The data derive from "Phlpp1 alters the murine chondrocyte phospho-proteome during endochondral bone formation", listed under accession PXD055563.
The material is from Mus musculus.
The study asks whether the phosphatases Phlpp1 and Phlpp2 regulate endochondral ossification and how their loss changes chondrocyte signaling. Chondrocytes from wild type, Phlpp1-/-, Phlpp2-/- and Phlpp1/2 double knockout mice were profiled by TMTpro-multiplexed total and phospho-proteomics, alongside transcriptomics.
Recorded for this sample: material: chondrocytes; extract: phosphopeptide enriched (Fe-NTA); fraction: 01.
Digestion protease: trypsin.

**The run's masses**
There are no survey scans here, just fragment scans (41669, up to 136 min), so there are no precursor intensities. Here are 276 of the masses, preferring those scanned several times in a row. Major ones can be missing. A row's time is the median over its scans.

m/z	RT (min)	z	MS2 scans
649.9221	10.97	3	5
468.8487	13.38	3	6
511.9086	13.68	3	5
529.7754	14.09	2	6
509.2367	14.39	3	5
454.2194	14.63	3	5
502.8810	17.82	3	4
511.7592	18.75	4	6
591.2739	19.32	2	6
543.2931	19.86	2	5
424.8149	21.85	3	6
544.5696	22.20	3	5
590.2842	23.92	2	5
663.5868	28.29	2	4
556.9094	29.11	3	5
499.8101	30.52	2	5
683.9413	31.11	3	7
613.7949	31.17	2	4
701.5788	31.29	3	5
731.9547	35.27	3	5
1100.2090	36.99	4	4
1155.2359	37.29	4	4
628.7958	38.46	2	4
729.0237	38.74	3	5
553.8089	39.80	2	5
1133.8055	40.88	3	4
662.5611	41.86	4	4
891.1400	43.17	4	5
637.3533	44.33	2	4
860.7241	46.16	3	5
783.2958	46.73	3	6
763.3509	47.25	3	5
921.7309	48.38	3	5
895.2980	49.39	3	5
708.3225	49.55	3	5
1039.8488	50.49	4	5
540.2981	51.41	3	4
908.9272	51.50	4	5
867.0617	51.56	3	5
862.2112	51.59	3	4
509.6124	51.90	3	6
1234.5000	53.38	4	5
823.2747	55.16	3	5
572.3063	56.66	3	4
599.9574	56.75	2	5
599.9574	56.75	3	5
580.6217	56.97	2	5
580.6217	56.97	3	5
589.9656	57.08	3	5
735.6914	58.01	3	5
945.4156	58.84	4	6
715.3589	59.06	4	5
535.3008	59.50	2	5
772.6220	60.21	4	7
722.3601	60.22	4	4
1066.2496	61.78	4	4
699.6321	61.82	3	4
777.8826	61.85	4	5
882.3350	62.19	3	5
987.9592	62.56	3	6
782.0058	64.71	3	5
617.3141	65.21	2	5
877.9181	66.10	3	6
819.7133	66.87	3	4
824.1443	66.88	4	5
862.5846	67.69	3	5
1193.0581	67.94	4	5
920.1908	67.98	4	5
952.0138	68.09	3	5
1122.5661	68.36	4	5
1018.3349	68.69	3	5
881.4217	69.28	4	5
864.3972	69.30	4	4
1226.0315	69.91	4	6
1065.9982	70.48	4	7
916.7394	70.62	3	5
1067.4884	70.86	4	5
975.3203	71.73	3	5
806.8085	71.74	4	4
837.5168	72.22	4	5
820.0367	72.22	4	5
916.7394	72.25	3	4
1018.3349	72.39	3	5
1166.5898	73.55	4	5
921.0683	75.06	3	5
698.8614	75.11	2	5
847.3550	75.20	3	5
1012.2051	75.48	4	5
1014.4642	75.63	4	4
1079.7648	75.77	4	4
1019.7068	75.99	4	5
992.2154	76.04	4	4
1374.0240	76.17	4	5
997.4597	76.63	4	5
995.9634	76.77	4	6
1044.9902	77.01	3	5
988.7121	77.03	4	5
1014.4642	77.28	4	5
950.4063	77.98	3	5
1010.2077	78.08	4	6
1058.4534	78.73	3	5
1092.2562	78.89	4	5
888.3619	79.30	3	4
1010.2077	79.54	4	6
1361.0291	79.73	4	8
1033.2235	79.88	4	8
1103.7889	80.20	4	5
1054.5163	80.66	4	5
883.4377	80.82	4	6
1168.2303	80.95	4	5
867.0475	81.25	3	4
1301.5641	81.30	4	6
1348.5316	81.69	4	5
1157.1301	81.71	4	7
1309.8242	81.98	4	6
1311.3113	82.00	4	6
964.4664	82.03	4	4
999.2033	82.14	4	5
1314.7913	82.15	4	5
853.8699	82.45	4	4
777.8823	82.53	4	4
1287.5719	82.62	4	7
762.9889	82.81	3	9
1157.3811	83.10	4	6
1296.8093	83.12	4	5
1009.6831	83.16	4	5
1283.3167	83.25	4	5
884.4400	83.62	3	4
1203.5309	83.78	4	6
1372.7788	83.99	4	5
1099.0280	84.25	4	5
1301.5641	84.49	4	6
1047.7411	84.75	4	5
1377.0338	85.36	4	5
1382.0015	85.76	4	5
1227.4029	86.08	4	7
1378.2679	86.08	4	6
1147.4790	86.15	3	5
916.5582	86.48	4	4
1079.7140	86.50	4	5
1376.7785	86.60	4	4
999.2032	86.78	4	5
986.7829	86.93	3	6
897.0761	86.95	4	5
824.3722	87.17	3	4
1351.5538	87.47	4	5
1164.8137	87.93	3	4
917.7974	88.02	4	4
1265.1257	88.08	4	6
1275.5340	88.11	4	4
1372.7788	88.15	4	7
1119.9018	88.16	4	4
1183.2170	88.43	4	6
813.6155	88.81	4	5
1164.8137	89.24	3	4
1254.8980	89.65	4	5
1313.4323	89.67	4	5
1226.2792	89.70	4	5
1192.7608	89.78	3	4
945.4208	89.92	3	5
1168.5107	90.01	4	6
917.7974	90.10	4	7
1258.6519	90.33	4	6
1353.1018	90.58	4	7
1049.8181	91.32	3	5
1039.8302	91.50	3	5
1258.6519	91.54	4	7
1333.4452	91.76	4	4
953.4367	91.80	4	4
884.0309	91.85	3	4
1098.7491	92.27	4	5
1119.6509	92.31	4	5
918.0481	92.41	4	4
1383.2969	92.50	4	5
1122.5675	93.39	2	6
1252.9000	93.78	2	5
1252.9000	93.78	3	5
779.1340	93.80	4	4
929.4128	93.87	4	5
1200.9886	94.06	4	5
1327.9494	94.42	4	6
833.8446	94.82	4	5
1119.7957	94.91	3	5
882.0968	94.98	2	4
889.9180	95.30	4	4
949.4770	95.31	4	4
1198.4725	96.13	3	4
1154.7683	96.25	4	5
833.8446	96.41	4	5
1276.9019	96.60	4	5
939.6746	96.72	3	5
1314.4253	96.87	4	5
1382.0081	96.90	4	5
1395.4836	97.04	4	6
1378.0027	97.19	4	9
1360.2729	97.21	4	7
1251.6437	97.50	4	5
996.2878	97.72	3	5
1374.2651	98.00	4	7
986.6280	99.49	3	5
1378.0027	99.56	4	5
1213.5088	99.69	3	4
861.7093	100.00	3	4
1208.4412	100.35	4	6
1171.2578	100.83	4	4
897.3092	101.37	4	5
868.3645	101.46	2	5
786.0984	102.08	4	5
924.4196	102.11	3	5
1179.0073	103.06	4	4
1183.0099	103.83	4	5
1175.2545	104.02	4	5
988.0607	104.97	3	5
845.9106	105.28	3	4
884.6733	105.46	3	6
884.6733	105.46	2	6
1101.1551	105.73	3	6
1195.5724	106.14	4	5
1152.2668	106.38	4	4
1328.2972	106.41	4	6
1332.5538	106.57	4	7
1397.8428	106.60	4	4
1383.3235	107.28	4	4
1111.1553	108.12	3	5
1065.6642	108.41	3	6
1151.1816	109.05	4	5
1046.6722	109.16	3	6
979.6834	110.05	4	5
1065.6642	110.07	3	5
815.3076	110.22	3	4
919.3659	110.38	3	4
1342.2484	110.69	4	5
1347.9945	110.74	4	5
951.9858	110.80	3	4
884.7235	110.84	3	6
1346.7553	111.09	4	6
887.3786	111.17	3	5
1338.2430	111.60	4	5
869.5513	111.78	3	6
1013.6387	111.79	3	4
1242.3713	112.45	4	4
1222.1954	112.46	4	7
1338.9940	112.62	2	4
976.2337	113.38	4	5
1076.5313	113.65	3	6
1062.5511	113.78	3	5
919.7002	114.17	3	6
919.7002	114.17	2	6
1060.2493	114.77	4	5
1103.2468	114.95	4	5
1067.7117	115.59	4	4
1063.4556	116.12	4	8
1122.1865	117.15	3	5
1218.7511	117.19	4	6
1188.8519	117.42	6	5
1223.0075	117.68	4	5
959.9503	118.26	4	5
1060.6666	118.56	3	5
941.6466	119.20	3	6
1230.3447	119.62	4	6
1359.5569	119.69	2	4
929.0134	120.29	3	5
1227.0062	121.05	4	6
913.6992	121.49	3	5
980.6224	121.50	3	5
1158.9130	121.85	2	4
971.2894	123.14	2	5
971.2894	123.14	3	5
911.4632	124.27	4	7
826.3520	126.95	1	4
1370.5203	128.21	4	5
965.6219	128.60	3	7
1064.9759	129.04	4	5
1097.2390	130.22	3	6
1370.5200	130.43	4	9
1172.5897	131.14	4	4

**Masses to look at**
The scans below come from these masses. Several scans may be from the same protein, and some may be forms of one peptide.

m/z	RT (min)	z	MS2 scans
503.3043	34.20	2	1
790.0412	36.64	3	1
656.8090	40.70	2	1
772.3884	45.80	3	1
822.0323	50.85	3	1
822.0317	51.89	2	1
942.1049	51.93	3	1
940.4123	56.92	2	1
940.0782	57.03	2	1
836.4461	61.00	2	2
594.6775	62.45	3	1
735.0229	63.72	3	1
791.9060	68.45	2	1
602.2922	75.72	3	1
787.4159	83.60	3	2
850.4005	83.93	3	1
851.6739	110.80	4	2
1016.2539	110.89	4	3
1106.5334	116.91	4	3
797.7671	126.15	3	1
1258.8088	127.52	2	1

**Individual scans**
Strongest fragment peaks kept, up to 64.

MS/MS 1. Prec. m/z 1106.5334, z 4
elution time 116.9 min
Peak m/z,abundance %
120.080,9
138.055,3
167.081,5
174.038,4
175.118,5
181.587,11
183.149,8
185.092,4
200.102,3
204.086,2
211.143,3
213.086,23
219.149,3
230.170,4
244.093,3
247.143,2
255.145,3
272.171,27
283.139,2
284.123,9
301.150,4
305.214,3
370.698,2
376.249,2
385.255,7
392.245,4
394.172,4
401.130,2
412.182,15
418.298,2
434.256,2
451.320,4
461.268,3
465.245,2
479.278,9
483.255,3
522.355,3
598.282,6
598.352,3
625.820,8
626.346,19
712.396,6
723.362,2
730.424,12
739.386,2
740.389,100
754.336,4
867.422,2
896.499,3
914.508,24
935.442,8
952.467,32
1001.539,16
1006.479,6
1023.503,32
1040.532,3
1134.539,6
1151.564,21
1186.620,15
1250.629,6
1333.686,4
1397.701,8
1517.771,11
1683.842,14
Ions assigned:
* 175.118 = y1 +R
* 272.171 = y2 +P
* 385.255 = y3 +I
* 730.424 = y6 +PTF
* 914.508 = y8 +PS
* 1001.539 = y9 +S
* 1186.620 = y11 +GQ
* 1333.686 = y12 +F
* 1517.771 = y14 +PS
* 392.245 = b1 +[TMTpro]-S
* 479.278 = b2 +S
* 626.346 = b3 +F
* 740.389 = b4 +N
* 952.467 = b6 +PD
* 1023.503 = b7 +A
* 1151.564 = b8 +Q
* 1250.629 = b9 +V
* 1397.701 = b10 +F
* 255.145 = y2-17
* 896.499 = y8-18
* 1683.842 = y16-98
* 461.268 = b2-18
* 723.362 = b4-17
* 935.442 = b6-17
* 1006.479 = b7-17
* 1134.539 = b8-17
* 598.352 = a3
* 712.396 = a4
* 167.081 = int. SP-18
* 183.149 = int. PI-28
* 185.092 = int. SP
* 200.102 = int. AQ
* 211.143 = int. PI
* 213.086 = int. PD
* 219.149 = int. VF-28
* 244.093 = int. QD
* 247.143 = int. VF
* 284.123 = int. PDA
* 412.182 = int. PDAQ
* 483.255 = int. PIGSQ
* 598.282 = int. PIGSQD
* 120.080 = F immonium
* 305.214 = cleaved tag
Best hit: [TMTpro]-SSFNPDAQVFVPIGSQDSSLSSSPS[Phospho]PSFGQSPSPTFIPR
Confidence in the match: 75%
Not ruled out: [TMTpro]-SSFNPDAQVFVPIGSQDSSLSSS[Phospho]PSPSFGQSPSPTFIPR (10%); other (15%)

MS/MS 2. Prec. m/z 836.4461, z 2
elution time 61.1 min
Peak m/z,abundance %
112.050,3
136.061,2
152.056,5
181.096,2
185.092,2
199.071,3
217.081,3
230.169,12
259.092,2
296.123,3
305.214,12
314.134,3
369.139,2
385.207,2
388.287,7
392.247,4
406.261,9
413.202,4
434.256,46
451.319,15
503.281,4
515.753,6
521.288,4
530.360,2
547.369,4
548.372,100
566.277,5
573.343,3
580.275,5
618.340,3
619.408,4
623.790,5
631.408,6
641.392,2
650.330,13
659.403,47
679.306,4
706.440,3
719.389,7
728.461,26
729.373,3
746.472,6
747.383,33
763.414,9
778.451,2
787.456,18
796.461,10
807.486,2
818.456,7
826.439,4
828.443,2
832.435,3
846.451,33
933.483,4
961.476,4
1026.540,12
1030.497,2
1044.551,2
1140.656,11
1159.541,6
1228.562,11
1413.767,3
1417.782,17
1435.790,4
Ions assigned:
* 451.319 = y1 +K[TMTpro]
* 548.372 = y2 +P
* 826.439 = y4 +PT[Phospho]
* 434.256 = b1 +[TMTpro]-E
* 618.340 = b3 +PS
* 747.383 = b4 +E
* 846.451 = b5 +V
* 530.360 = y2-18
* 631.408 = y3-98
* 728.461 = y4-98
* 1140.656 = y8-98
* 828.443 = b5-18
* 1026.540 = b7-98
* 406.261 = a1
* 719.389 = a4
* 818.456 = a5
* 787.456 = precursor-98^2+
* 185.092 = int. PS
* 199.071 = int. SE-18
* 217.081 = int. SE
* 296.123 = int. PSE-18
* 314.134 = int. PSE
* 413.202 = int. PSEV
* 305.214 = cleaved tag
Best hit: [TMTpro]-EPSEVPT[Phospho]PK[TMTpro]
Confidence in the match: 95%

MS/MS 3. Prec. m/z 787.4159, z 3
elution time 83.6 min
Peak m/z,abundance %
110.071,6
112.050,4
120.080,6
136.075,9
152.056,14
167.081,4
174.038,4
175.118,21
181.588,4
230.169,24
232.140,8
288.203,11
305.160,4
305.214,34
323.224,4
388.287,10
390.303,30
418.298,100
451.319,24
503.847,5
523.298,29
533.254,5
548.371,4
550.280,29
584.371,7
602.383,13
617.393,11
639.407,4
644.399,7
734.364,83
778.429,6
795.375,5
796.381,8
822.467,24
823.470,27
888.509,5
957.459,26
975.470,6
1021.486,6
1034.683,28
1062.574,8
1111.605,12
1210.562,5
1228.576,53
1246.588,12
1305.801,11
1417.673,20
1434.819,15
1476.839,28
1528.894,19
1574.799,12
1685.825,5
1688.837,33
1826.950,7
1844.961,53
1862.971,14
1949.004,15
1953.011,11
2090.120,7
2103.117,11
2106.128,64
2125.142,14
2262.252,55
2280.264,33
Ions assigned:
* 175.118 = y1 +R
* 550.280 = y4 +PMF
* 734.364 = y6 +PS
* 975.470 = y9 +PGS
* 418.298 = b1 +[TMTpro]-L
* 602.383 = b3 +PS
* 1034.683 = b4 +K[TMTpro]
* 305.160 = y2-17
* 533.254 = y4-17
* 957.459 = y9-18
* 1228.576 = y12-98
* 1844.961 = y15-98
* 584.371 = b3-18
* 644.399 = b7-98^2+
* 1528.894 = b10-98
* 390.303 = a1
* 617.393 = int. PSK[TMTpro]
* 120.080 = F immonium
* 305.214 = cleaved tag
Best hit: [TMTpro]-LPSK[TMTpro]PSS[Phospho]PGSPSPMFR
Confidence in the match: 55%
Not ruled out: [TMTpro]-LPSK[TMTpro]PSSPGS[Phospho]PSPMFR (25%); [TMTpro]-LPSK[TMTpro]PS[Phospho]SPGSPSPMFR (5%)

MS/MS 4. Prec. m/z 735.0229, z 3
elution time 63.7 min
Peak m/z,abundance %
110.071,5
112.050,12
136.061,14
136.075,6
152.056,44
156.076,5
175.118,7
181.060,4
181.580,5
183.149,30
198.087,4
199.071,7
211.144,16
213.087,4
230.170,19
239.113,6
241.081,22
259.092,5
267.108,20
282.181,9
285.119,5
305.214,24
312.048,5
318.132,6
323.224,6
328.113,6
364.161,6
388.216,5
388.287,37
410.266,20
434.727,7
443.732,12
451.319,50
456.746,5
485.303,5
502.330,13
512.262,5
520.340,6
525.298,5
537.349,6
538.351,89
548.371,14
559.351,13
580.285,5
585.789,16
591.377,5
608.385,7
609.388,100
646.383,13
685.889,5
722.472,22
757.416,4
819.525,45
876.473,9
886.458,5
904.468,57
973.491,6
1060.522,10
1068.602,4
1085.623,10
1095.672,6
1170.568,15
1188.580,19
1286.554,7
Ions assigned:
* 451.319 = y1 +K[TMTpro]
* 538.351 = y2 +S
* 609.388 = y3 +A
* 722.472 = y4 +L
* 819.525 = y5 +P
* 410.266 = y5^2+
* 259.092 = b2 +[Acetyl]-SE
* 520.340 = y2-18
* 591.377 = y3-18
* 241.081 = b2-18
* 328.113 = b3-18
* 904.468 = b6-98
* 1286.554 = b9-98
* 318.132 = a3
* 183.149 = int. PL-28
* 211.144 = int. PL
* 282.181 = int. PLA
* 305.214 = cleaved tag
Best hit: [Acetyl]-SESGS[Phospho]K[TMTpro]SS[Phospho]QPLASK[TMTpro]
Confidence in the match: 20%
Not ruled out: [Acetyl]-SESGSK[TMTpro]S[Phospho]S[Phospho]QPLASK[TMTpro] (15%); [Acetyl]-SES[Phospho]GSK[TMTpro]SS[Phospho]QPLASK[TMTpro] (15%); [Acetyl]-SES[Phospho]GSK[TMTpro]S[Phospho]SQPLASK[TMTpro] (15%); other (35%)

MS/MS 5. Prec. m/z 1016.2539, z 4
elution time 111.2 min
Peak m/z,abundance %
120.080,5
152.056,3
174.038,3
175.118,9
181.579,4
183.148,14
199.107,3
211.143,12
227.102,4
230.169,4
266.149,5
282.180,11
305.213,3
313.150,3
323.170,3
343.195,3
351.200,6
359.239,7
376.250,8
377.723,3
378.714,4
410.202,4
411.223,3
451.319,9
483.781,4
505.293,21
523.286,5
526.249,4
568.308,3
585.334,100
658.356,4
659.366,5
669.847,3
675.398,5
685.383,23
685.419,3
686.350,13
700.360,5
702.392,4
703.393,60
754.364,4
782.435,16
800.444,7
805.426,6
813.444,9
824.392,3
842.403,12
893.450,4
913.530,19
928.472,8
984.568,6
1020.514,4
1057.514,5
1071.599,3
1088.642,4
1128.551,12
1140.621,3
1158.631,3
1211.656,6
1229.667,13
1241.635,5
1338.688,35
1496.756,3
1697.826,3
Ions assigned:
* 175.118 = y1 +R
* 359.239 = y3 +LA
* 585.334 = y5 +PE
* 700.360 = y6 +D
* 813.444 = y7 +I
* 928.472 = y8 +D
* 1057.514 = y9 +E
* 1128.551 = y10 +A
* 1241.635 = y11 +L
* 1338.688 = y12 +P
* 669.847 = y12^2+
* 1496.756 = y14 +SA
* 1697.826 = y16 +NS
* 376.250 = b1 +[TMTpro]-A
* 505.293 = b2 +E
* 703.393 = b4 +PT
* 800.444 = b5 +P
* 913.530 = b6 +L
* 984.568 = b7 +A
* 1071.599 = b8 +S
* 1158.631 = b9 +S
* 1229.667 = b10 +A
* 568.308 = y5-17
* 685.383 = b4-18
* 782.435 = b5-18
* 1140.621 = b9-18
* 1211.656 = b10-18
* 675.398 = a4
* 183.148 = int. PL-28
* 199.107 = int. PT
* 211.143 = int. PL
* 227.102 = int. EP
* 266.149 = int. APP
* 282.180 = int. PLA
* 313.150 = int. PAGS
* 323.170 = int. PPAG
* 410.202 = int. PPAGS
* 411.223 = int. PLAE
* 523.286 = int. PPAGSL
* 526.249 = int. PLAED
* 305.213 = cleaved tag
Best hit: [TMTpro]-AEPTPLASSAPPAGSLYSS[Phospho]PVNSSAPLAEDIDPELAR
Confidence in the match: 60%
Not ruled out: [TMTpro]-AEPTPLASSAPPAGS[Phospho]LYSSPVNSSAPLAEDIDPELAR (15%); [TMTpro]-AEPTPLASSAPPAGSLYS[Phospho]SPVNSSAPLAEDIDPELAR (15%)

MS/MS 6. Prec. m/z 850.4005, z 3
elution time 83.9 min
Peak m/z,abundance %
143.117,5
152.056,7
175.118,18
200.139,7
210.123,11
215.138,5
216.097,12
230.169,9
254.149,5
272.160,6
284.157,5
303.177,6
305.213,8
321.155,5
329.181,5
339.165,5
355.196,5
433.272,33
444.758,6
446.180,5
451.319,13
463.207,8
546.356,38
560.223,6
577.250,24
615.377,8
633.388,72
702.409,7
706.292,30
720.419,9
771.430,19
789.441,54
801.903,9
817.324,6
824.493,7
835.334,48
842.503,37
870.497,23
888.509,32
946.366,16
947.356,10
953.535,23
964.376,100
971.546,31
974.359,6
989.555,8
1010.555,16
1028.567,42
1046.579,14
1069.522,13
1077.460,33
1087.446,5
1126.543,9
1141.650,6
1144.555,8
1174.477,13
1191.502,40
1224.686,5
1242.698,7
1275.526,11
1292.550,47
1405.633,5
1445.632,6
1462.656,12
Ions assigned:
* 175.118 = y1 +R
* 303.177 = y2 +Q
* 463.207 = y3 +C[Carbamidomethyl]
* 577.250 = y4 +N
* 706.292 = y5 +E
* 835.334 = y6 +E
* 964.376 = y7 +E
* 1077.460 = y8 +I
* 1191.502 = y9 +N
* 1292.550 = y10 +T
* 1405.633 = y11 +L
* 1462.656 = y12 +G
* 433.272 = b1 +[TMTpro]-Q
* 546.356 = b2 +L
* 633.388 = b3 +S
* 720.419 = b4 +S
* 1144.555 = b8
* 446.180 = y3-17
* 560.223 = y4-17
* 817.324 = y6-18
* 946.366 = y7-18
* 947.356 = y7-17
* 1174.477 = y9-17
* 1275.526 = y10-17
* 1445.632 = y12-17
* 615.377 = b3-18
* 702.409 = b4-18
* 789.441 = b5-98
* 888.509 = b6-98
* 989.555 = b7-98
* 1069.522 = b7-18
* 1046.579 = b8-98
* 1126.543 = b8-18
* 215.138 = int. LT
* 216.097 = int. TN
* 254.149 = int. TGL-18
* 272.160 = int. TGL
* 329.181 = int. LTN
* 305.213 = cleaved tag
Best hit: [TMTpro]-QLSSS[Phospho]VTGLTNIEEENC[Carbamidomethyl]QR
Confidence in the match: 95%
Not ruled out: [TMTpro]-QLSS[Phospho]SVTGLTNIEEENC[Carbamidomethyl]QR (5%)

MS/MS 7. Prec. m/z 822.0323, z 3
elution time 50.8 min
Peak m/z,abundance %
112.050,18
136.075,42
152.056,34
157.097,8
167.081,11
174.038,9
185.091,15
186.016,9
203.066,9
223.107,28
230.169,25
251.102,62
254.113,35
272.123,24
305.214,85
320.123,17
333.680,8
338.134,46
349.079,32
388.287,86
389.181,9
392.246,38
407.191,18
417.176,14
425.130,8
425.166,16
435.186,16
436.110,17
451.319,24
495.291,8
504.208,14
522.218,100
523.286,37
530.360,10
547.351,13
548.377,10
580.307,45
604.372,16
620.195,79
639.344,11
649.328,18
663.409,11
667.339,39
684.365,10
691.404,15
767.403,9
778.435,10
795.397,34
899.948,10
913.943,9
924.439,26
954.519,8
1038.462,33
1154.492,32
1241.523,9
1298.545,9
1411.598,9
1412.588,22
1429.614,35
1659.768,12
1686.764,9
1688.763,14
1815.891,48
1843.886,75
Ions assigned:
* 186.016 = y1 +S[Phospho]
* 349.079 = y2 +Y
* 436.110 = y3 +S
* 620.195 = y5 +PS
* 392.246 = b1 +[TMTpro]-S
* 523.286 = b2 +M
* 580.307 = b3 +G
* 667.339 = b4 +S
* 795.397 = b5 +Q
* 924.439 = b6 +E
* 1154.492 = b8 +DD
* 1241.523 = b9 +S
* 1298.545 = b10 +G
* 1412.588 = b11 +N
* 251.102 = y2-98
* 338.134 = y3-98
* 425.166 = y4-98
* 522.218 = y5-98
* 954.519 = y6-98
* 649.328 = b4-18
* 913.943 = b12-18^2+
* 495.291 = a2
* 639.344 = a4
* 767.403 = a5
* 157.097 = int. PS-28
* 167.081 = int. PS-18
* 185.091 = int. PS
* 203.066 = int. DS
* 254.113 = int. PSS-18
* 272.123 = int. PSS
* 435.186 = int. PSSY
* 530.360 = int. K[TMTpro]P
* 547.351 = int. NK[TMTpro]
* 604.372 = int. GNK[TMTpro]
* 691.404 = int. SGNK[TMTpro]
* 136.075 = Y immonium
* 305.214 = cleaved tag
Best hit: [TMTpro]-SMGSQEDDSGNK[TMTpro]PSSYS[Phospho]
Confidence in the match: 90%
Not ruled out: [TMTpro]-SMGSQEDDSGNK[TMTpro]PSS[Phospho]YS (10%)

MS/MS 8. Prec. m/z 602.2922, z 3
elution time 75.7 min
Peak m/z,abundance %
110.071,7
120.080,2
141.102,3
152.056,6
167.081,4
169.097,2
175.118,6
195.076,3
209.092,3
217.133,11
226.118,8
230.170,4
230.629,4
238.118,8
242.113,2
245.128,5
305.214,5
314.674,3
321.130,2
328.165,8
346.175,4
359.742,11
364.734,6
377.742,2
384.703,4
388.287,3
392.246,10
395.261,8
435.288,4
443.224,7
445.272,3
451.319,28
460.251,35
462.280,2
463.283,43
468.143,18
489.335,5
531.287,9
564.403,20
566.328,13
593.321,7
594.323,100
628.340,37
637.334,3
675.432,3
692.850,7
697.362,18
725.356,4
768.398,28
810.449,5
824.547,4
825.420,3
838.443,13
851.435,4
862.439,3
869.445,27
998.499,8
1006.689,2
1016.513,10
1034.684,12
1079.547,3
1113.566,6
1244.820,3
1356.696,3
Ions assigned:
* 175.118 = y1 +R
* 460.251 = y4 +PST
* 230.629 = y4^2+
* 531.287 = y5 +A
* 628.340 = y6 +P
* 314.674 = y6^2+
* 392.246 = b1 +[TMTpro]-S
* 463.283 = b2 +A
* 594.323 = b3 +M
* 838.443 = b5 +PF
* 346.175 = y3-17
* 443.224 = y4-17
* 697.362 = y7-98
* 768.398 = y8-98
* 384.703 = y8-98^2+
* 869.445 = y9-98
* 1016.513 = y10-98
* 1113.566 = y11-98
* 445.272 = b2-18
* 1079.547 = b8-98
* 435.288 = a2
* 566.328 = a3
* 810.449 = a5
* 141.102 = int. PA-28
* 169.097 = int. PA
* 217.133 = int. PF-28
* 245.128 = int. PF
* 120.080 = F immonium
* 305.214 = cleaved tag
Best hit: [TMTpro]-SAMPFTAS[Phospho]PAPSTR
Confidence in the match: 99%

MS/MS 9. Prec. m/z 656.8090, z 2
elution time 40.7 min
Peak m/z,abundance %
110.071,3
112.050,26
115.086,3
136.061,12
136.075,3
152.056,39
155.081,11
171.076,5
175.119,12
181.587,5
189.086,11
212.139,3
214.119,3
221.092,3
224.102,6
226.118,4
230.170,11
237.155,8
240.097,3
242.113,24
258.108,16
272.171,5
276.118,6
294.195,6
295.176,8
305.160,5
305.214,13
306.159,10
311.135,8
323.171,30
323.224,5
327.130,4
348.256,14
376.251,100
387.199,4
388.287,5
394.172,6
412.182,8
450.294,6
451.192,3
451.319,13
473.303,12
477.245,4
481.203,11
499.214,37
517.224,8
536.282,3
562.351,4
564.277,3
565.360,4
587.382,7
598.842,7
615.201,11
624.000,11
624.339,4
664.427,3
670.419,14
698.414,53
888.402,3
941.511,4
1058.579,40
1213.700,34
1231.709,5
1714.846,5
Ions assigned:
* 615.201 = y6
* 376.251 = b1 +[TMTpro]-A
* 473.303 = b2 +P
* 698.414 = b4 +PQ
* 189.086 = y2-18
* 276.118 = y3-98
* 517.224 = y6-98
* 348.256 = a1
* 670.419 = a4
* 224.102 = int. PGS-18
* 242.113 = int. PGS
* 323.171 = int. PPQ
* 477.245 = int. PPQPG
* 564.277 = int. PPQPGS
* 305.214 = cleaved tag
Best hit: [TMTpro]-APPQPGSS[Phospho]TS
Confidence in the match: 35%
Not ruled out: [TMTpro]-APPQPGS[Phospho]STS (25%); [TMTpro]-APPQPGSSTS[Phospho] (15%); [TMTpro]-APPQPGSST[Phospho]S (15%)

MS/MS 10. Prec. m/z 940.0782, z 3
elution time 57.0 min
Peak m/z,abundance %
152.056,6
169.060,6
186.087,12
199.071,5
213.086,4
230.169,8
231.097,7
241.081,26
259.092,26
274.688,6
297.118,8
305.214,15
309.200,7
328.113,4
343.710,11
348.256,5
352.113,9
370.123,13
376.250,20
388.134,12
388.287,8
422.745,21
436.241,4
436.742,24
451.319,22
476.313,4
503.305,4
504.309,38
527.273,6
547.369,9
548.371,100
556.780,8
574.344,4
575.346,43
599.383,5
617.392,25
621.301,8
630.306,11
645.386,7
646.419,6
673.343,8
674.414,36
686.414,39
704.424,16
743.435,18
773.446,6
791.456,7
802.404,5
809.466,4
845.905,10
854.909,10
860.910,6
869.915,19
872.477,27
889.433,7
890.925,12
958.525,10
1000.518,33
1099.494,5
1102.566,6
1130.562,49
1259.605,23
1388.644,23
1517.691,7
Ions assigned:
* 451.319 = y1 +K[TMTpro]
* 548.371 = y2 +P
* 274.688 = y2^2+
* 802.404 = y4 +SS[Phospho]
* 889.433 = y5 +S
* 376.250 = b1 +[TMTpro]-A
* 504.309 = b2 +Q
* 575.346 = b3 +A
* 674.414 = b4 +V
* 1099.494 = b7 +S[Phospho]EE
* 617.392 = y3-98
* 309.200 = y3-98^2+
* 704.424 = y4-98
* 791.456 = y5-98
* 743.435 = b5-98
* 872.477 = b6-98
* 1130.562 = b8-98
* 1259.605 = b9-98
* 1388.644 = b10-98
* 1517.691 = b11-98
* 348.256 = a1
* 476.313 = a2
* 646.419 = a4
* 186.087 = int. GQ
* 231.097 = int. EE-28
* 241.081 = int. EE-18
* 259.092 = int. EE
* 370.123 = int. EEE-18
* 388.134 = int. EEE
* 305.214 = cleaved tag
Best hit: [TMTpro]-AQAVS[Phospho]EEEEEEEGQSSS[Phospho]PK[TMTpro]
Confidence in the match: 99%

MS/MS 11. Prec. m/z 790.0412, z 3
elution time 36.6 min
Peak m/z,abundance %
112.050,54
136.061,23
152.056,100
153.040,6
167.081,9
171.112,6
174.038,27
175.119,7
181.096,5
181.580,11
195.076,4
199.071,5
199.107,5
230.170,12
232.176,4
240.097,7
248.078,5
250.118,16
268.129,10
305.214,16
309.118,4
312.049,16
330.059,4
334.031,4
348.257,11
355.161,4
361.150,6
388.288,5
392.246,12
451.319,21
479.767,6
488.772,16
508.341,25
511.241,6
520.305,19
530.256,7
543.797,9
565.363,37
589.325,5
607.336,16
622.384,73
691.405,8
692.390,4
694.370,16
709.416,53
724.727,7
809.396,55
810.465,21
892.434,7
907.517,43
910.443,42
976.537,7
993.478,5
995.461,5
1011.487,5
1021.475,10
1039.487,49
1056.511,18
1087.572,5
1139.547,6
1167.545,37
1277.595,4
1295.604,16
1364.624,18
Ions assigned: none
Best hit: unassigned

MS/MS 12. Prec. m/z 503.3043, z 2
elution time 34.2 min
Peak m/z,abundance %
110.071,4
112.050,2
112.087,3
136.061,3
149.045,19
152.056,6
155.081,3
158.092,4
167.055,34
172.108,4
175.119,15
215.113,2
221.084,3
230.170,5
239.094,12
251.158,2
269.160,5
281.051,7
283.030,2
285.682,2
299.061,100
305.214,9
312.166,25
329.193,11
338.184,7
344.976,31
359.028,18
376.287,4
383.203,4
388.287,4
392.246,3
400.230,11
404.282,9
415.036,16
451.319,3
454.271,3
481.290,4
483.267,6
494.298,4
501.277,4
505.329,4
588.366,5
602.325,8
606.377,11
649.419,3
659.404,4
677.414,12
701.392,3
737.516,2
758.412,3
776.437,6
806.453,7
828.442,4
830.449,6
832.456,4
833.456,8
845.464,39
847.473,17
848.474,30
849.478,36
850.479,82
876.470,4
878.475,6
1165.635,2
Ions assigned:
* 175.119 = y1 +R
* 329.193 = y3 +PG
* 400.230 = y4 +A
* 501.277 = y5 +T
* 602.325 = y6 +T
* 404.282 = b1 +[TMTpro]-V
* 505.329 = b2 +T
* 606.377 = b3 +T
* 677.414 = b4 +A
* 158.092 = y1-17
* 215.113 = y2-17
* 312.166 = y3-17
* 383.203 = y4-17
* 483.267 = y5-18
* 588.366 = b3-18
* 659.404 = b4-18
* 376.287 = a1
* 649.419 = a4
* 494.298 = precursor-18^2+
* 112.087 = R-17 immonium
* 305.214 = cleaved tag
Best hit: [TMTpro]-VTTAPGR
Confidence in the match: 99%

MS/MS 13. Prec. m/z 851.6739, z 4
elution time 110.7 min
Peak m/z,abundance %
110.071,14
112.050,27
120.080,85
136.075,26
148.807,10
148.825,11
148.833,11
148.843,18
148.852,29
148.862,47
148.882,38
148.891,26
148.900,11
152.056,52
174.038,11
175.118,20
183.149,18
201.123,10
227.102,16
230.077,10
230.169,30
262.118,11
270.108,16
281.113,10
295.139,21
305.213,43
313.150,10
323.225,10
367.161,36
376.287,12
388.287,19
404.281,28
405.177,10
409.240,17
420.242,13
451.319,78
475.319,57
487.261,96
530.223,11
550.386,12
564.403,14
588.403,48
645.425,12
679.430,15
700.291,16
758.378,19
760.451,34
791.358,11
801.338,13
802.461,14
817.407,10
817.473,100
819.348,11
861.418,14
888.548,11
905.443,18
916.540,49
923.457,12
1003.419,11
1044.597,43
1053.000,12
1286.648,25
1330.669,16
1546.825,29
Ions assigned:
* 175.118 = y1 +R
* 487.261 = y5
* 1003.419 = y9
* 404.281 = b1 +[TMTpro]-V
* 475.319 = b2 +A
* 588.403 = b3 +L
* 645.425 = b4 +G
* 760.451 = b5 +D
* 817.473 = b6 +G
* 916.540 = b7 +V
* 1044.597 = b8 +Q
* 758.378 = y8-98
* 905.443 = y9-98
* 1330.669 = y14-98
* 376.287 = a1
* 888.548 = a7
* 230.077 = int. GDG
* 270.108 = int. PGD
* 313.150 = int. TPGG
* 367.161 = int. PPGD
* 530.223 = int. PPGDY
* 120.080 = F immonium
* 136.075 = Y immonium
* 305.213 = cleaved tag
Best hit: [TMTpro]-VALGDGVQLPPGDYSTTPGGTLFSTT[Phospho]PGGTR
Confidence in the match: 50%
Not ruled out: [TMTpro]-VALGDGVQLPPGDYSTTPGGTLFS[Phospho]TTPGGTR (25%); [TMTpro]-VALGDGVQLPPGDYSTTPGGTLFST[Phospho]TPGGTR (15%)

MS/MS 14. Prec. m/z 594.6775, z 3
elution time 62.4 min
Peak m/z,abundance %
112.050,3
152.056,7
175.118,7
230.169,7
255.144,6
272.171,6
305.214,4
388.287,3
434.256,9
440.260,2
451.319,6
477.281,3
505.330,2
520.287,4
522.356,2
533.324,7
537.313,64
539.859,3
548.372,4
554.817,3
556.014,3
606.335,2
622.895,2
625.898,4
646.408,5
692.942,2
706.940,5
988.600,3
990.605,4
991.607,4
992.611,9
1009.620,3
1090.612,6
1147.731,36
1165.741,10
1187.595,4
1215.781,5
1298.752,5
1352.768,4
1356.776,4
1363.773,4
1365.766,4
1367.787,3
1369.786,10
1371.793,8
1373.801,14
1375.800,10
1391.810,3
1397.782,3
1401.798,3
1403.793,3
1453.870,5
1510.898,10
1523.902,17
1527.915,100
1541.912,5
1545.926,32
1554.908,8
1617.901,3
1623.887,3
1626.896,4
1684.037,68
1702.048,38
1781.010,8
Ions assigned:
* 175.118 = y1 +R
* 272.171 = y2 +P
* 440.260 = y4 +PA
* 537.313 = y5 +P
* 434.256 = b1 +[TMTpro]-E
* 533.324 = b2 +V
* 646.408 = b3 +I
* 539.859 = b4^2+ +K[TMTpro]
* 255.144 = y2-17
* 520.287 = y5-17
* 606.335 = y6-98
* 625.898 = y9-98^2+
* 1147.731 = b5-98
* 622.895 = b6-98^2+
* 706.940 = b8-98^2+
* 505.330 = a2
* 305.214 = cleaved tag
Best hit: [TMTpro]-EVIK[TMTpro]S[Phospho]PPAPR
Confidence in the match: 99%

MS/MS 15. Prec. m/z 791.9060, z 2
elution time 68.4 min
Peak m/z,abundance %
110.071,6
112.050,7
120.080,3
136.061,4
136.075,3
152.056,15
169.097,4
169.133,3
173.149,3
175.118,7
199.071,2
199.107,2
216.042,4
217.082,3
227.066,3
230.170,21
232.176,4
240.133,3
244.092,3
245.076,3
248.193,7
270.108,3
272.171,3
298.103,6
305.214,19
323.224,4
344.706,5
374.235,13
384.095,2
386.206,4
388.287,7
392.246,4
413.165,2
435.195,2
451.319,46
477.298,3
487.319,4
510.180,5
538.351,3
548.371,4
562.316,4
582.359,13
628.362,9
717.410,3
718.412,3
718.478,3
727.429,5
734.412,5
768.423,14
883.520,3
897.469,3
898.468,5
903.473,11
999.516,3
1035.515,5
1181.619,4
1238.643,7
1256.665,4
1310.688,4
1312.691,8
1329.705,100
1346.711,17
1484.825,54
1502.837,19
Ions assigned:
* 451.319 = y1 +K[TMTpro]
* 582.359 = y2 +M
* 768.423 = y4 +GE
* 897.469 = y5 +E
* 487.319 = b2-98
* 717.410 = b4-98
* 903.473 = b6-98
* 305.214 = cleaved tag
Best hit: [TMTpro]-S[Phospho]LTEGEMK[TMTpro]
Confidence in the match: 50%
Not ruled out: [TMTpro]-SLT[Phospho]EGEMK[TMTpro] (45%)

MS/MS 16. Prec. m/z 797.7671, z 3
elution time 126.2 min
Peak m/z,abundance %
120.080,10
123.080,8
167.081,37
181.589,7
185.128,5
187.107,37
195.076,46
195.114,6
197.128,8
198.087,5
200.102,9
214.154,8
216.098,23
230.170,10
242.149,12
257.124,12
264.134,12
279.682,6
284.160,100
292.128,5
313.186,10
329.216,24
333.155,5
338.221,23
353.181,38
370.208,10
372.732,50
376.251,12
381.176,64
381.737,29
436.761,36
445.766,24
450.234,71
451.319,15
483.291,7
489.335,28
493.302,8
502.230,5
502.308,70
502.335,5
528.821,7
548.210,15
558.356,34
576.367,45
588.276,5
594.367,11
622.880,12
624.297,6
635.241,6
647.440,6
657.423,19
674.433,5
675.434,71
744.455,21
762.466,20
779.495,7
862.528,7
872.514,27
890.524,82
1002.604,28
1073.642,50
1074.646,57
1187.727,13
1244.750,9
Ions assigned:
* 576.367 = b3 +[TMTpro]-ISA
* 675.434 = b4 +V
* 762.466 = b5 +S
* 558.356 = b3-18
* 657.423 = b4-18
* 744.455 = b5-18
* 647.440 = a4
Best hit: [TMTpro]-ISAVSVAQRVSHELGPS[Phospho]LR as its M+1 isotope
Confidence in the match: 35%
Not ruled out: [TMTpro]-ISAVSVAQRVS[Phospho]HELGPSLR as its M+1 isotope (20%); other (45%)

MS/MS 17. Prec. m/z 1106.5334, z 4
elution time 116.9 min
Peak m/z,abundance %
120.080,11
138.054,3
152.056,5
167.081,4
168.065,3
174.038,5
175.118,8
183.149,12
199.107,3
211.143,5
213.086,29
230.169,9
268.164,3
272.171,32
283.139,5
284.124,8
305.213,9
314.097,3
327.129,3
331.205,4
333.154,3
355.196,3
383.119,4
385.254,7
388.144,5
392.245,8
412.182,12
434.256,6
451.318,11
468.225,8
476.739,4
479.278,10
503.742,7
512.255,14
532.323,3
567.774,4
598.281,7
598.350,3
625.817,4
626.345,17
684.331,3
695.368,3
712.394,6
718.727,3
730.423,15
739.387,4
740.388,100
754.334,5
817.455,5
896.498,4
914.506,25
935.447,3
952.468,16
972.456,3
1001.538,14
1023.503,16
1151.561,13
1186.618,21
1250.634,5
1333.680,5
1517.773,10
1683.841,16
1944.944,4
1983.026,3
Ions assigned:
* 175.118 = y1 +R
* 272.171 = y2 +P
* 385.254 = y3 +I
* 532.323 = y4 +F
* 730.423 = y6 +PT
* 817.455 = y7 +S
* 914.506 = y8 +P
* 1001.538 = y9 +S
* 1186.618 = y11 +GQ
* 1333.680 = y12 +F
* 1517.773 = y14 +PS
* 392.245 = b1 +[TMTpro]-S
* 479.278 = b2 +S
* 626.345 = b3 +F
* 740.388 = b4 +N
* 952.468 = b6 +PD
* 1023.503 = b7 +A
* 1151.561 = b8 +Q
* 1250.634 = b9 +V
* 896.498 = y8-18
* 1683.841 = y16-98
* 1944.944 = y19-98
* 935.447 = b6-17
* 598.350 = a3
* 712.394 = a4
* 183.149 = int. PI-28
* 199.107 = int. PT
* 211.143 = int. PI
* 213.086 = int. PD
* 268.164 = int. PIG
* 284.124 = int. PDA
* 327.129 = int. NPD
* 333.154 = int. FGQ
* 355.196 = int. PIGS
* 388.144 = int. GSQD
* 412.182 = int. PDAQ
* 598.281 = int. PIGSQD
* 120.080 = F immonium
* 305.213 = cleaved tag
Best hit: [TMTpro]-SSFNPDAQVFVPIGSQDSSLSSSPS[Phospho]PSFGQSPSPTFIPR
Confidence in the match: 80%
Not ruled out: [TMTpro]-SSFNPDAQVFVPIGSQDSSLSSS[Phospho]PSPSFGQSPSPTFIPR (10%)

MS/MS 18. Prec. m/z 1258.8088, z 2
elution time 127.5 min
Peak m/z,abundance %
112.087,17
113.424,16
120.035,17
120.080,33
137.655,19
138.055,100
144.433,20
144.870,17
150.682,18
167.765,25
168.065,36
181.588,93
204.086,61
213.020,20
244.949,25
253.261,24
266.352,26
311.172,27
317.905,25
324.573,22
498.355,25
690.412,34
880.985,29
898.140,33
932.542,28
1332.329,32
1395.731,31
Ions assigned:
* 690.412 = b3 +[TMTpro]-QTR
* 112.087 = R-17 immonium
Best hit: [TMTpro]-QTRTLLLK[TMTpro]NYLIK[TMTpro]
Confidence in the match: 45%
Not ruled out: other (55%)

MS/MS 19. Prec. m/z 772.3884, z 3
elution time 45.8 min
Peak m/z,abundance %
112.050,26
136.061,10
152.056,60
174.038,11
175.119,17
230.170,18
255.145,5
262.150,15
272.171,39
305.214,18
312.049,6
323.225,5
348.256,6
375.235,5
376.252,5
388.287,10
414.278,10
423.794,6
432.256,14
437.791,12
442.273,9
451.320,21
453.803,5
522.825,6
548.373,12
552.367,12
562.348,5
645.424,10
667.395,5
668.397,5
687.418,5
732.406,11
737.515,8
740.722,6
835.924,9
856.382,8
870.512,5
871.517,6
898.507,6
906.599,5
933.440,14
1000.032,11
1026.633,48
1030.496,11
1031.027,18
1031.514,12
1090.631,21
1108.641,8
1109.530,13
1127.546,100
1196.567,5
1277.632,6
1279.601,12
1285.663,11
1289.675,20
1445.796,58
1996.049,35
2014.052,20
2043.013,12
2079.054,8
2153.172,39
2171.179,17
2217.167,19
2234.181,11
Ions assigned:
* 175.119 = y1 +R
* 272.171 = y2 +P
* 933.440 = y8
* 1030.496 = y9 +P
* 1127.546 = y10 +P
* 442.273 = b1 +[TMTpro]-H
* 437.791 = b2^2+ +K[TMTpro]
* 1285.663 = b5 +M[Oxidation]S[Phospho]P
* 255.145 = y2-17
* 1109.530 = y10-18
* 1196.567 = y11-98
* 1090.631 = b4-98
* 414.278 = a1
* 305.214 = cleaved tag
Best hit: [TMTpro]-HK[TMTpro]M[Oxidation]S[Phospho]PPPSSFNEPR
Confidence in the match: 99%

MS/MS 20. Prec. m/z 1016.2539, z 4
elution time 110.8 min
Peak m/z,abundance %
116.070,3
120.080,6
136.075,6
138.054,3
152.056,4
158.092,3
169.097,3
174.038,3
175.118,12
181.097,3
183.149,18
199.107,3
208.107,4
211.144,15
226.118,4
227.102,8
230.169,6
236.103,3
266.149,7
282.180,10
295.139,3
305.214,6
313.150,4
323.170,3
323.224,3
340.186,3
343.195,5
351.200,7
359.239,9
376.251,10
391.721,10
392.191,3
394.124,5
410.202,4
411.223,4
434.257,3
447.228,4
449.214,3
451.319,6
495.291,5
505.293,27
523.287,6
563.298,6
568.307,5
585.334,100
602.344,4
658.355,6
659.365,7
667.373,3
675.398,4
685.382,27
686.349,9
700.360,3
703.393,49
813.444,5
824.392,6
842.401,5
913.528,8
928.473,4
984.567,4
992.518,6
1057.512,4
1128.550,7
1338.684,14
Ions assigned:
* 175.118 = y1 +R
* 359.239 = y3 +LA
* 585.334 = y5 +PE
* 700.360 = y6 +D
* 813.444 = y7 +I
* 928.473 = y8 +D
* 1057.512 = y9 +E
* 1128.550 = y10 +A
* 1338.684 = y12 +PL
* 376.251 = b1 +[TMTpro]-A
* 505.293 = b2 +E
* 602.344 = b3 +P
* 703.393 = b4 +T
* 913.528 = b6 +PL
* 984.567 = b7 +A
* 158.092 = y1-17
* 568.307 = y5-17
* 685.382 = b4-18
* 675.398 = a4
* 169.097 = int. AP
* 181.097 = int. PT-18
* 183.149 = int. PL-28
* 199.107 = int. PT
* 211.144 = int. PL
* 226.118 = int. PAG
* 227.102 = int. EP
* 266.149 = int. APP
* 282.180 = int. PLA
* 313.150 = int. PAGS
* 323.170 = int. PPAG
* 340.186 = int. PEL
* 410.202 = int. PPAGS
* 411.223 = int. PLAE
* 523.287 = int. PPAGSL
* 136.075 = Y immonium
* 305.214 = cleaved tag
Best hit: [TMTpro]-AEPTPLASS[Phospho]APPAGSLYSSPVNSSAPLAEDIDPELAR
Confidence in the match: 20%
Not ruled out: [TMTpro]-AEPTPLASSAPPAGSLYSS[Phospho]PVNSSAPLAEDIDPELAR (15%); [TMTpro]-AEPTPLAS[Phospho]SAPPAGSLYSSPVNSSAPLAEDIDPELAR (15%); [TMTpro]-AEPTPLASSAPPAGS[Phospho]LYSSPVNSSAPLAEDIDPELAR (10%); other (40%)

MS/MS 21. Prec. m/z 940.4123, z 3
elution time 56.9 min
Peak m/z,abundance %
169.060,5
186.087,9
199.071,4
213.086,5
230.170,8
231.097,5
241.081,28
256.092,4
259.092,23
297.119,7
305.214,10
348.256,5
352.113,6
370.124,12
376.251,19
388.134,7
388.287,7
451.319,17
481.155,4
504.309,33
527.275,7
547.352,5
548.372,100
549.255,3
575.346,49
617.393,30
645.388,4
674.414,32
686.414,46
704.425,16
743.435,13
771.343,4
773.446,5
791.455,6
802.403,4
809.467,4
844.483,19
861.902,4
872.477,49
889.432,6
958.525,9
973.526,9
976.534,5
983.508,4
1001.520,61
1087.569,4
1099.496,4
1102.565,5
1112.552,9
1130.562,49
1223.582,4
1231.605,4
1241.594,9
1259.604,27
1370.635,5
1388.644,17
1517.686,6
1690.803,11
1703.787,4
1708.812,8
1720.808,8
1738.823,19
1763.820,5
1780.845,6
Ions assigned:
* 451.319 = y1 +K[TMTpro]
* 548.372 = y2 +P
* 802.403 = y4 +SS[Phospho]
* 889.432 = y5 +S
* 376.251 = b1 +[TMTpro]-A
* 504.309 = b2 +Q
* 575.346 = b3 +A
* 674.414 = b4 +V
* 1099.496 = b7 +S[Phospho]EE
* 617.393 = y3-98
* 704.425 = y4-98
* 791.455 = y5-98
* 976.534 = y7-98
* 743.435 = b5-98
* 872.477 = b6-98
* 1001.520 = b7-98
* 1130.562 = b8-98
* 1259.604 = b9-98
* 1388.644 = b10-98
* 1517.686 = b11-98
* 348.256 = a1
* 547.352 = a3
* 186.087 = int. GQ
* 231.097 = int. EE-28
* 241.081 = int. EE-18
* 259.092 = int. EE
* 370.124 = int. EEE-18
* 388.134 = int. EEE
* 305.214 = cleaved tag
Best hit: [TMTpro]-AQAVS[Phospho]EEEEEEEGQSSS[Phospho]PK[TMTpro] as its M+1 isotope
Confidence in the match: 95%

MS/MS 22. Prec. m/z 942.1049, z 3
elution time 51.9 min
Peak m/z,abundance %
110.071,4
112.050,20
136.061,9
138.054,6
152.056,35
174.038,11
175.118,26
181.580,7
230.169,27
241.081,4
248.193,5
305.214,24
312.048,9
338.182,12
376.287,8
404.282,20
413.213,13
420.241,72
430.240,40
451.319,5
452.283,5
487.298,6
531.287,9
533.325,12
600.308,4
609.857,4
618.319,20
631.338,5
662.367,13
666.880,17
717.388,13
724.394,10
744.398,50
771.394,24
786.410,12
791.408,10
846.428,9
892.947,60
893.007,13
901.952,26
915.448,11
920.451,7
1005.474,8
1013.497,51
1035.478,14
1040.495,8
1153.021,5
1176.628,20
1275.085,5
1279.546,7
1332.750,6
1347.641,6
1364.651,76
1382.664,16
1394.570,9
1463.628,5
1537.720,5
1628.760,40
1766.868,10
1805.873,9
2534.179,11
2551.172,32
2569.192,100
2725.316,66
Ions assigned:
* 175.118 = y1 +R
* 430.240 = y4 +PSA
* 531.287 = y5 +T
* 618.319 = y6 +S
* 717.388 = y7 +V
* 404.282 = b1 +[TMTpro]-V
* 533.325 = b2 +E
* 662.367 = b3 +E
* 791.408 = b4 +E
* 920.451 = b5 +E
* 1035.478 = b6 +D
* 1279.546 = b8 +ED
* 1394.570 = b9 +D
* 413.213 = y4-17
* 600.308 = y6-18
* 786.410 = y8-98
* 609.857 = y9-98^2+
* 1332.750 = y10-98
* 666.880 = y10-98^2+
* 724.394 = y11-98^2+
* 846.428 = y13-98^2+
* 1005.474 = b12-98^2+
* 376.287 = a1
* 305.214 = cleaved tag
Best hit: [TMTpro]-VEEEEDEDDNK[TMTpro]S[Phospho]VSTPSAR
Confidence in the match: 99%

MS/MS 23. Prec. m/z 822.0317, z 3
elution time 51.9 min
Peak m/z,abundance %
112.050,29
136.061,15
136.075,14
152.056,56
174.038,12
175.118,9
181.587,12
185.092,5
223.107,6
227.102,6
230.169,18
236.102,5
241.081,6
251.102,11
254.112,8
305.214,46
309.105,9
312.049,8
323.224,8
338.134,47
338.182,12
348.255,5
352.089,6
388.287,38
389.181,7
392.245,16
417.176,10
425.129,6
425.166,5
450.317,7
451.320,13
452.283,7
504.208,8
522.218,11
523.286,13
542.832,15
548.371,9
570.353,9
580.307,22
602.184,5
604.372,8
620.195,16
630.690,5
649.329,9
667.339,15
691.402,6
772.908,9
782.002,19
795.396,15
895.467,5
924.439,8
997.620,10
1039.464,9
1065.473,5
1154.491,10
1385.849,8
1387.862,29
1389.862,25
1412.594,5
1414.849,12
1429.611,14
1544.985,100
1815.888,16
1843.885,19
Same precursor as scan 7. A modification may sit on another residue here, which would move the fragments between the two sites. The peaks in common include that scan's b2, b3, b4, b5, b6, b8, b11 and y5.
Ions assigned:
* 620.195 = y5
* 392.245 = b1 +[TMTpro]-S
* 523.286 = b2 +M
* 580.307 = b3 +G
* 667.339 = b4 +S
* 795.396 = b5 +Q
* 924.439 = b6 +E
* 1039.464 = b7 +D
* 1154.491 = b8 +D
* 1412.594 = b11 +SGN
* 251.102 = y2-18
* 338.134 = y3-98
* 425.166 = y4-98
* 522.218 = y5-98
* 602.184 = y5-18
* 649.329 = b4-18
* 352.089 = int. PSS[Phospho]
* 604.372 = int. GNK[TMTpro]
* 691.402 = int. SGNK[TMTpro]
* 136.075 = Y immonium
* 305.214 = cleaved tag
Best hit: [TMTpro]-SMGSQEDDSGNK[TMTpro]PSS[Phospho]YS
Confidence in the match: 60%
Not ruled out: [TMTpro]-SMGSQEDDSGNK[TMTpro]PS[Phospho]SYS (20%); [TMTpro]-SMGSQEDDSGNK[TMTpro]PSSYS[Phospho] (15%)

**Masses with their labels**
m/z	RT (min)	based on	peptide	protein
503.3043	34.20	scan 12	[TMTpro]-VTTAPGR	Hmga1
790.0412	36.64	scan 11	unknown	-
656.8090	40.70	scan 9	[TMTpro]-APPQPGSS[Phospho]TS (site uncertain)	Ddx24
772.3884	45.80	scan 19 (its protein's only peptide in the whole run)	[TMTpro]-HK[TMTpro]M[Oxidation]S[Phospho]PPPSSFNEPR	Raver1 (rests on one peptide)
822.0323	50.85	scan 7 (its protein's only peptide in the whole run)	[TMTpro]-SMGSQEDDSGNK[TMTpro]PSSYS[Phospho] (site uncertain)	Cops3 (rests on one peptide)
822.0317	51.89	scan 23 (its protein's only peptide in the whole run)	[TMTpro]-SMGSQEDDSGNK[TMTpro]PSS[Phospho]YS (site uncertain)	Cops3 (rests on one peptide)
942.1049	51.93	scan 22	[TMTpro]-VEEEEDEDDNK[TMTpro]S[Phospho]VSTPSAR	Dennd4a
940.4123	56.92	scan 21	[TMTpro]-AQAVS[Phospho]EEEEEEEGQSSS[Phospho]PK[TMTpro] as its M+1 isotope	Ddx24
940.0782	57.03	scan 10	[TMTpro]-AQAVS[Phospho]EEEEEEEGQSSS[Phospho]PK[TMTpro]	Ddx24
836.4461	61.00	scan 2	[TMTpro]-EPSEVPT[Phospho]PK[TMTpro]	Hmga1
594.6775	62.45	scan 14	[TMTpro]-EVIK[TMTpro]S[Phospho]PPAPR	Sash1
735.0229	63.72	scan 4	[Acetyl]-SESGS[Phospho]K[TMTpro]SS[Phospho]QPLASK[TMTpro] (only a guess)	Hmga1, if the peptide is right
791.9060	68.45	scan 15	[TMTpro]-S[Phospho]LTEGEMK[TMTpro] (site uncertain)	Sash1
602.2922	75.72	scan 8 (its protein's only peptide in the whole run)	[TMTpro]-SAMPFTAS[Phospho]PAPSTR	Pdlim1 (rests on one peptide)
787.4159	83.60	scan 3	[TMTpro]-LPSK[TMTpro]PSS[Phospho]PGSPSPMFR (site uncertain)	Dennd4a
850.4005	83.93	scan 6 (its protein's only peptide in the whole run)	[TMTpro]-QLSSS[Phospho]VTGLTNIEEENC[Carbamidomethyl]QR (site uncertain)	Iqgap1 (rests on one peptide)
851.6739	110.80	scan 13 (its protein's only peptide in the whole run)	[TMTpro]-VALGDGVQLPPGDYSTTPGGTLFSTT[Phospho]PGGTR (site uncertain)	Eif4ebp1 (rests on one peptide)
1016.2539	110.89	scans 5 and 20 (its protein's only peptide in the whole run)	[TMTpro]-AEPTPLASSAPPAGSLYSS[Phospho]PVNSSAPLAEDIDPELAR (site uncertain)	Hgs (rests on one peptide)
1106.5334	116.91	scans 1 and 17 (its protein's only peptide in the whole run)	[TMTpro]-SSFNPDAQVFVPIGSQDSSLSSSPS[Phospho]PSFGQSPSPTFIPR (site uncertain)	Tob2 (rests on one peptide)
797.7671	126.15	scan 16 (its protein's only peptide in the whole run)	[TMTpro]-ISAVSVAQRVSHELGPS[Phospho]LR as its M+1 isotope (only a guess)	Dhx30, if the peptide is right (rests on one peptide)
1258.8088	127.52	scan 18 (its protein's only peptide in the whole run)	[TMTpro]-QTRTLLLK[TMTpro]NYLIK[TMTpro] (only a guess)	Abca5, if the peptide is right (rests on one peptide)

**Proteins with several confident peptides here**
- Scans 2 and 12: 2 peptides of High mobility group protein HMG-I/HMG-Y (Hmga1, P17095). These scans cover residues 47-55 and 75-81 of its 107 residues. Scan 4 may belong here too.
- Scans 3 and 22: 2 peptides of DENN domain containing 4A (Dennd4a, E9Q8V6). These scans cover residues 723-738 and 1183-1201 of its 1869 residues.
- Scans 9, 10 and 21: 2 peptides of ATP-dependent RNA helicase DDX24 (Ddx24, Q9ESV0). These scans cover residues 76-94 and 848-857 of its 857 residues.
- Scans 14 and 15: 2 peptides of SAM and SH3 domain-containing protein 1 (Sash1, P59808). These scans cover residues 380-387 and 431-440 of its 1230 residues.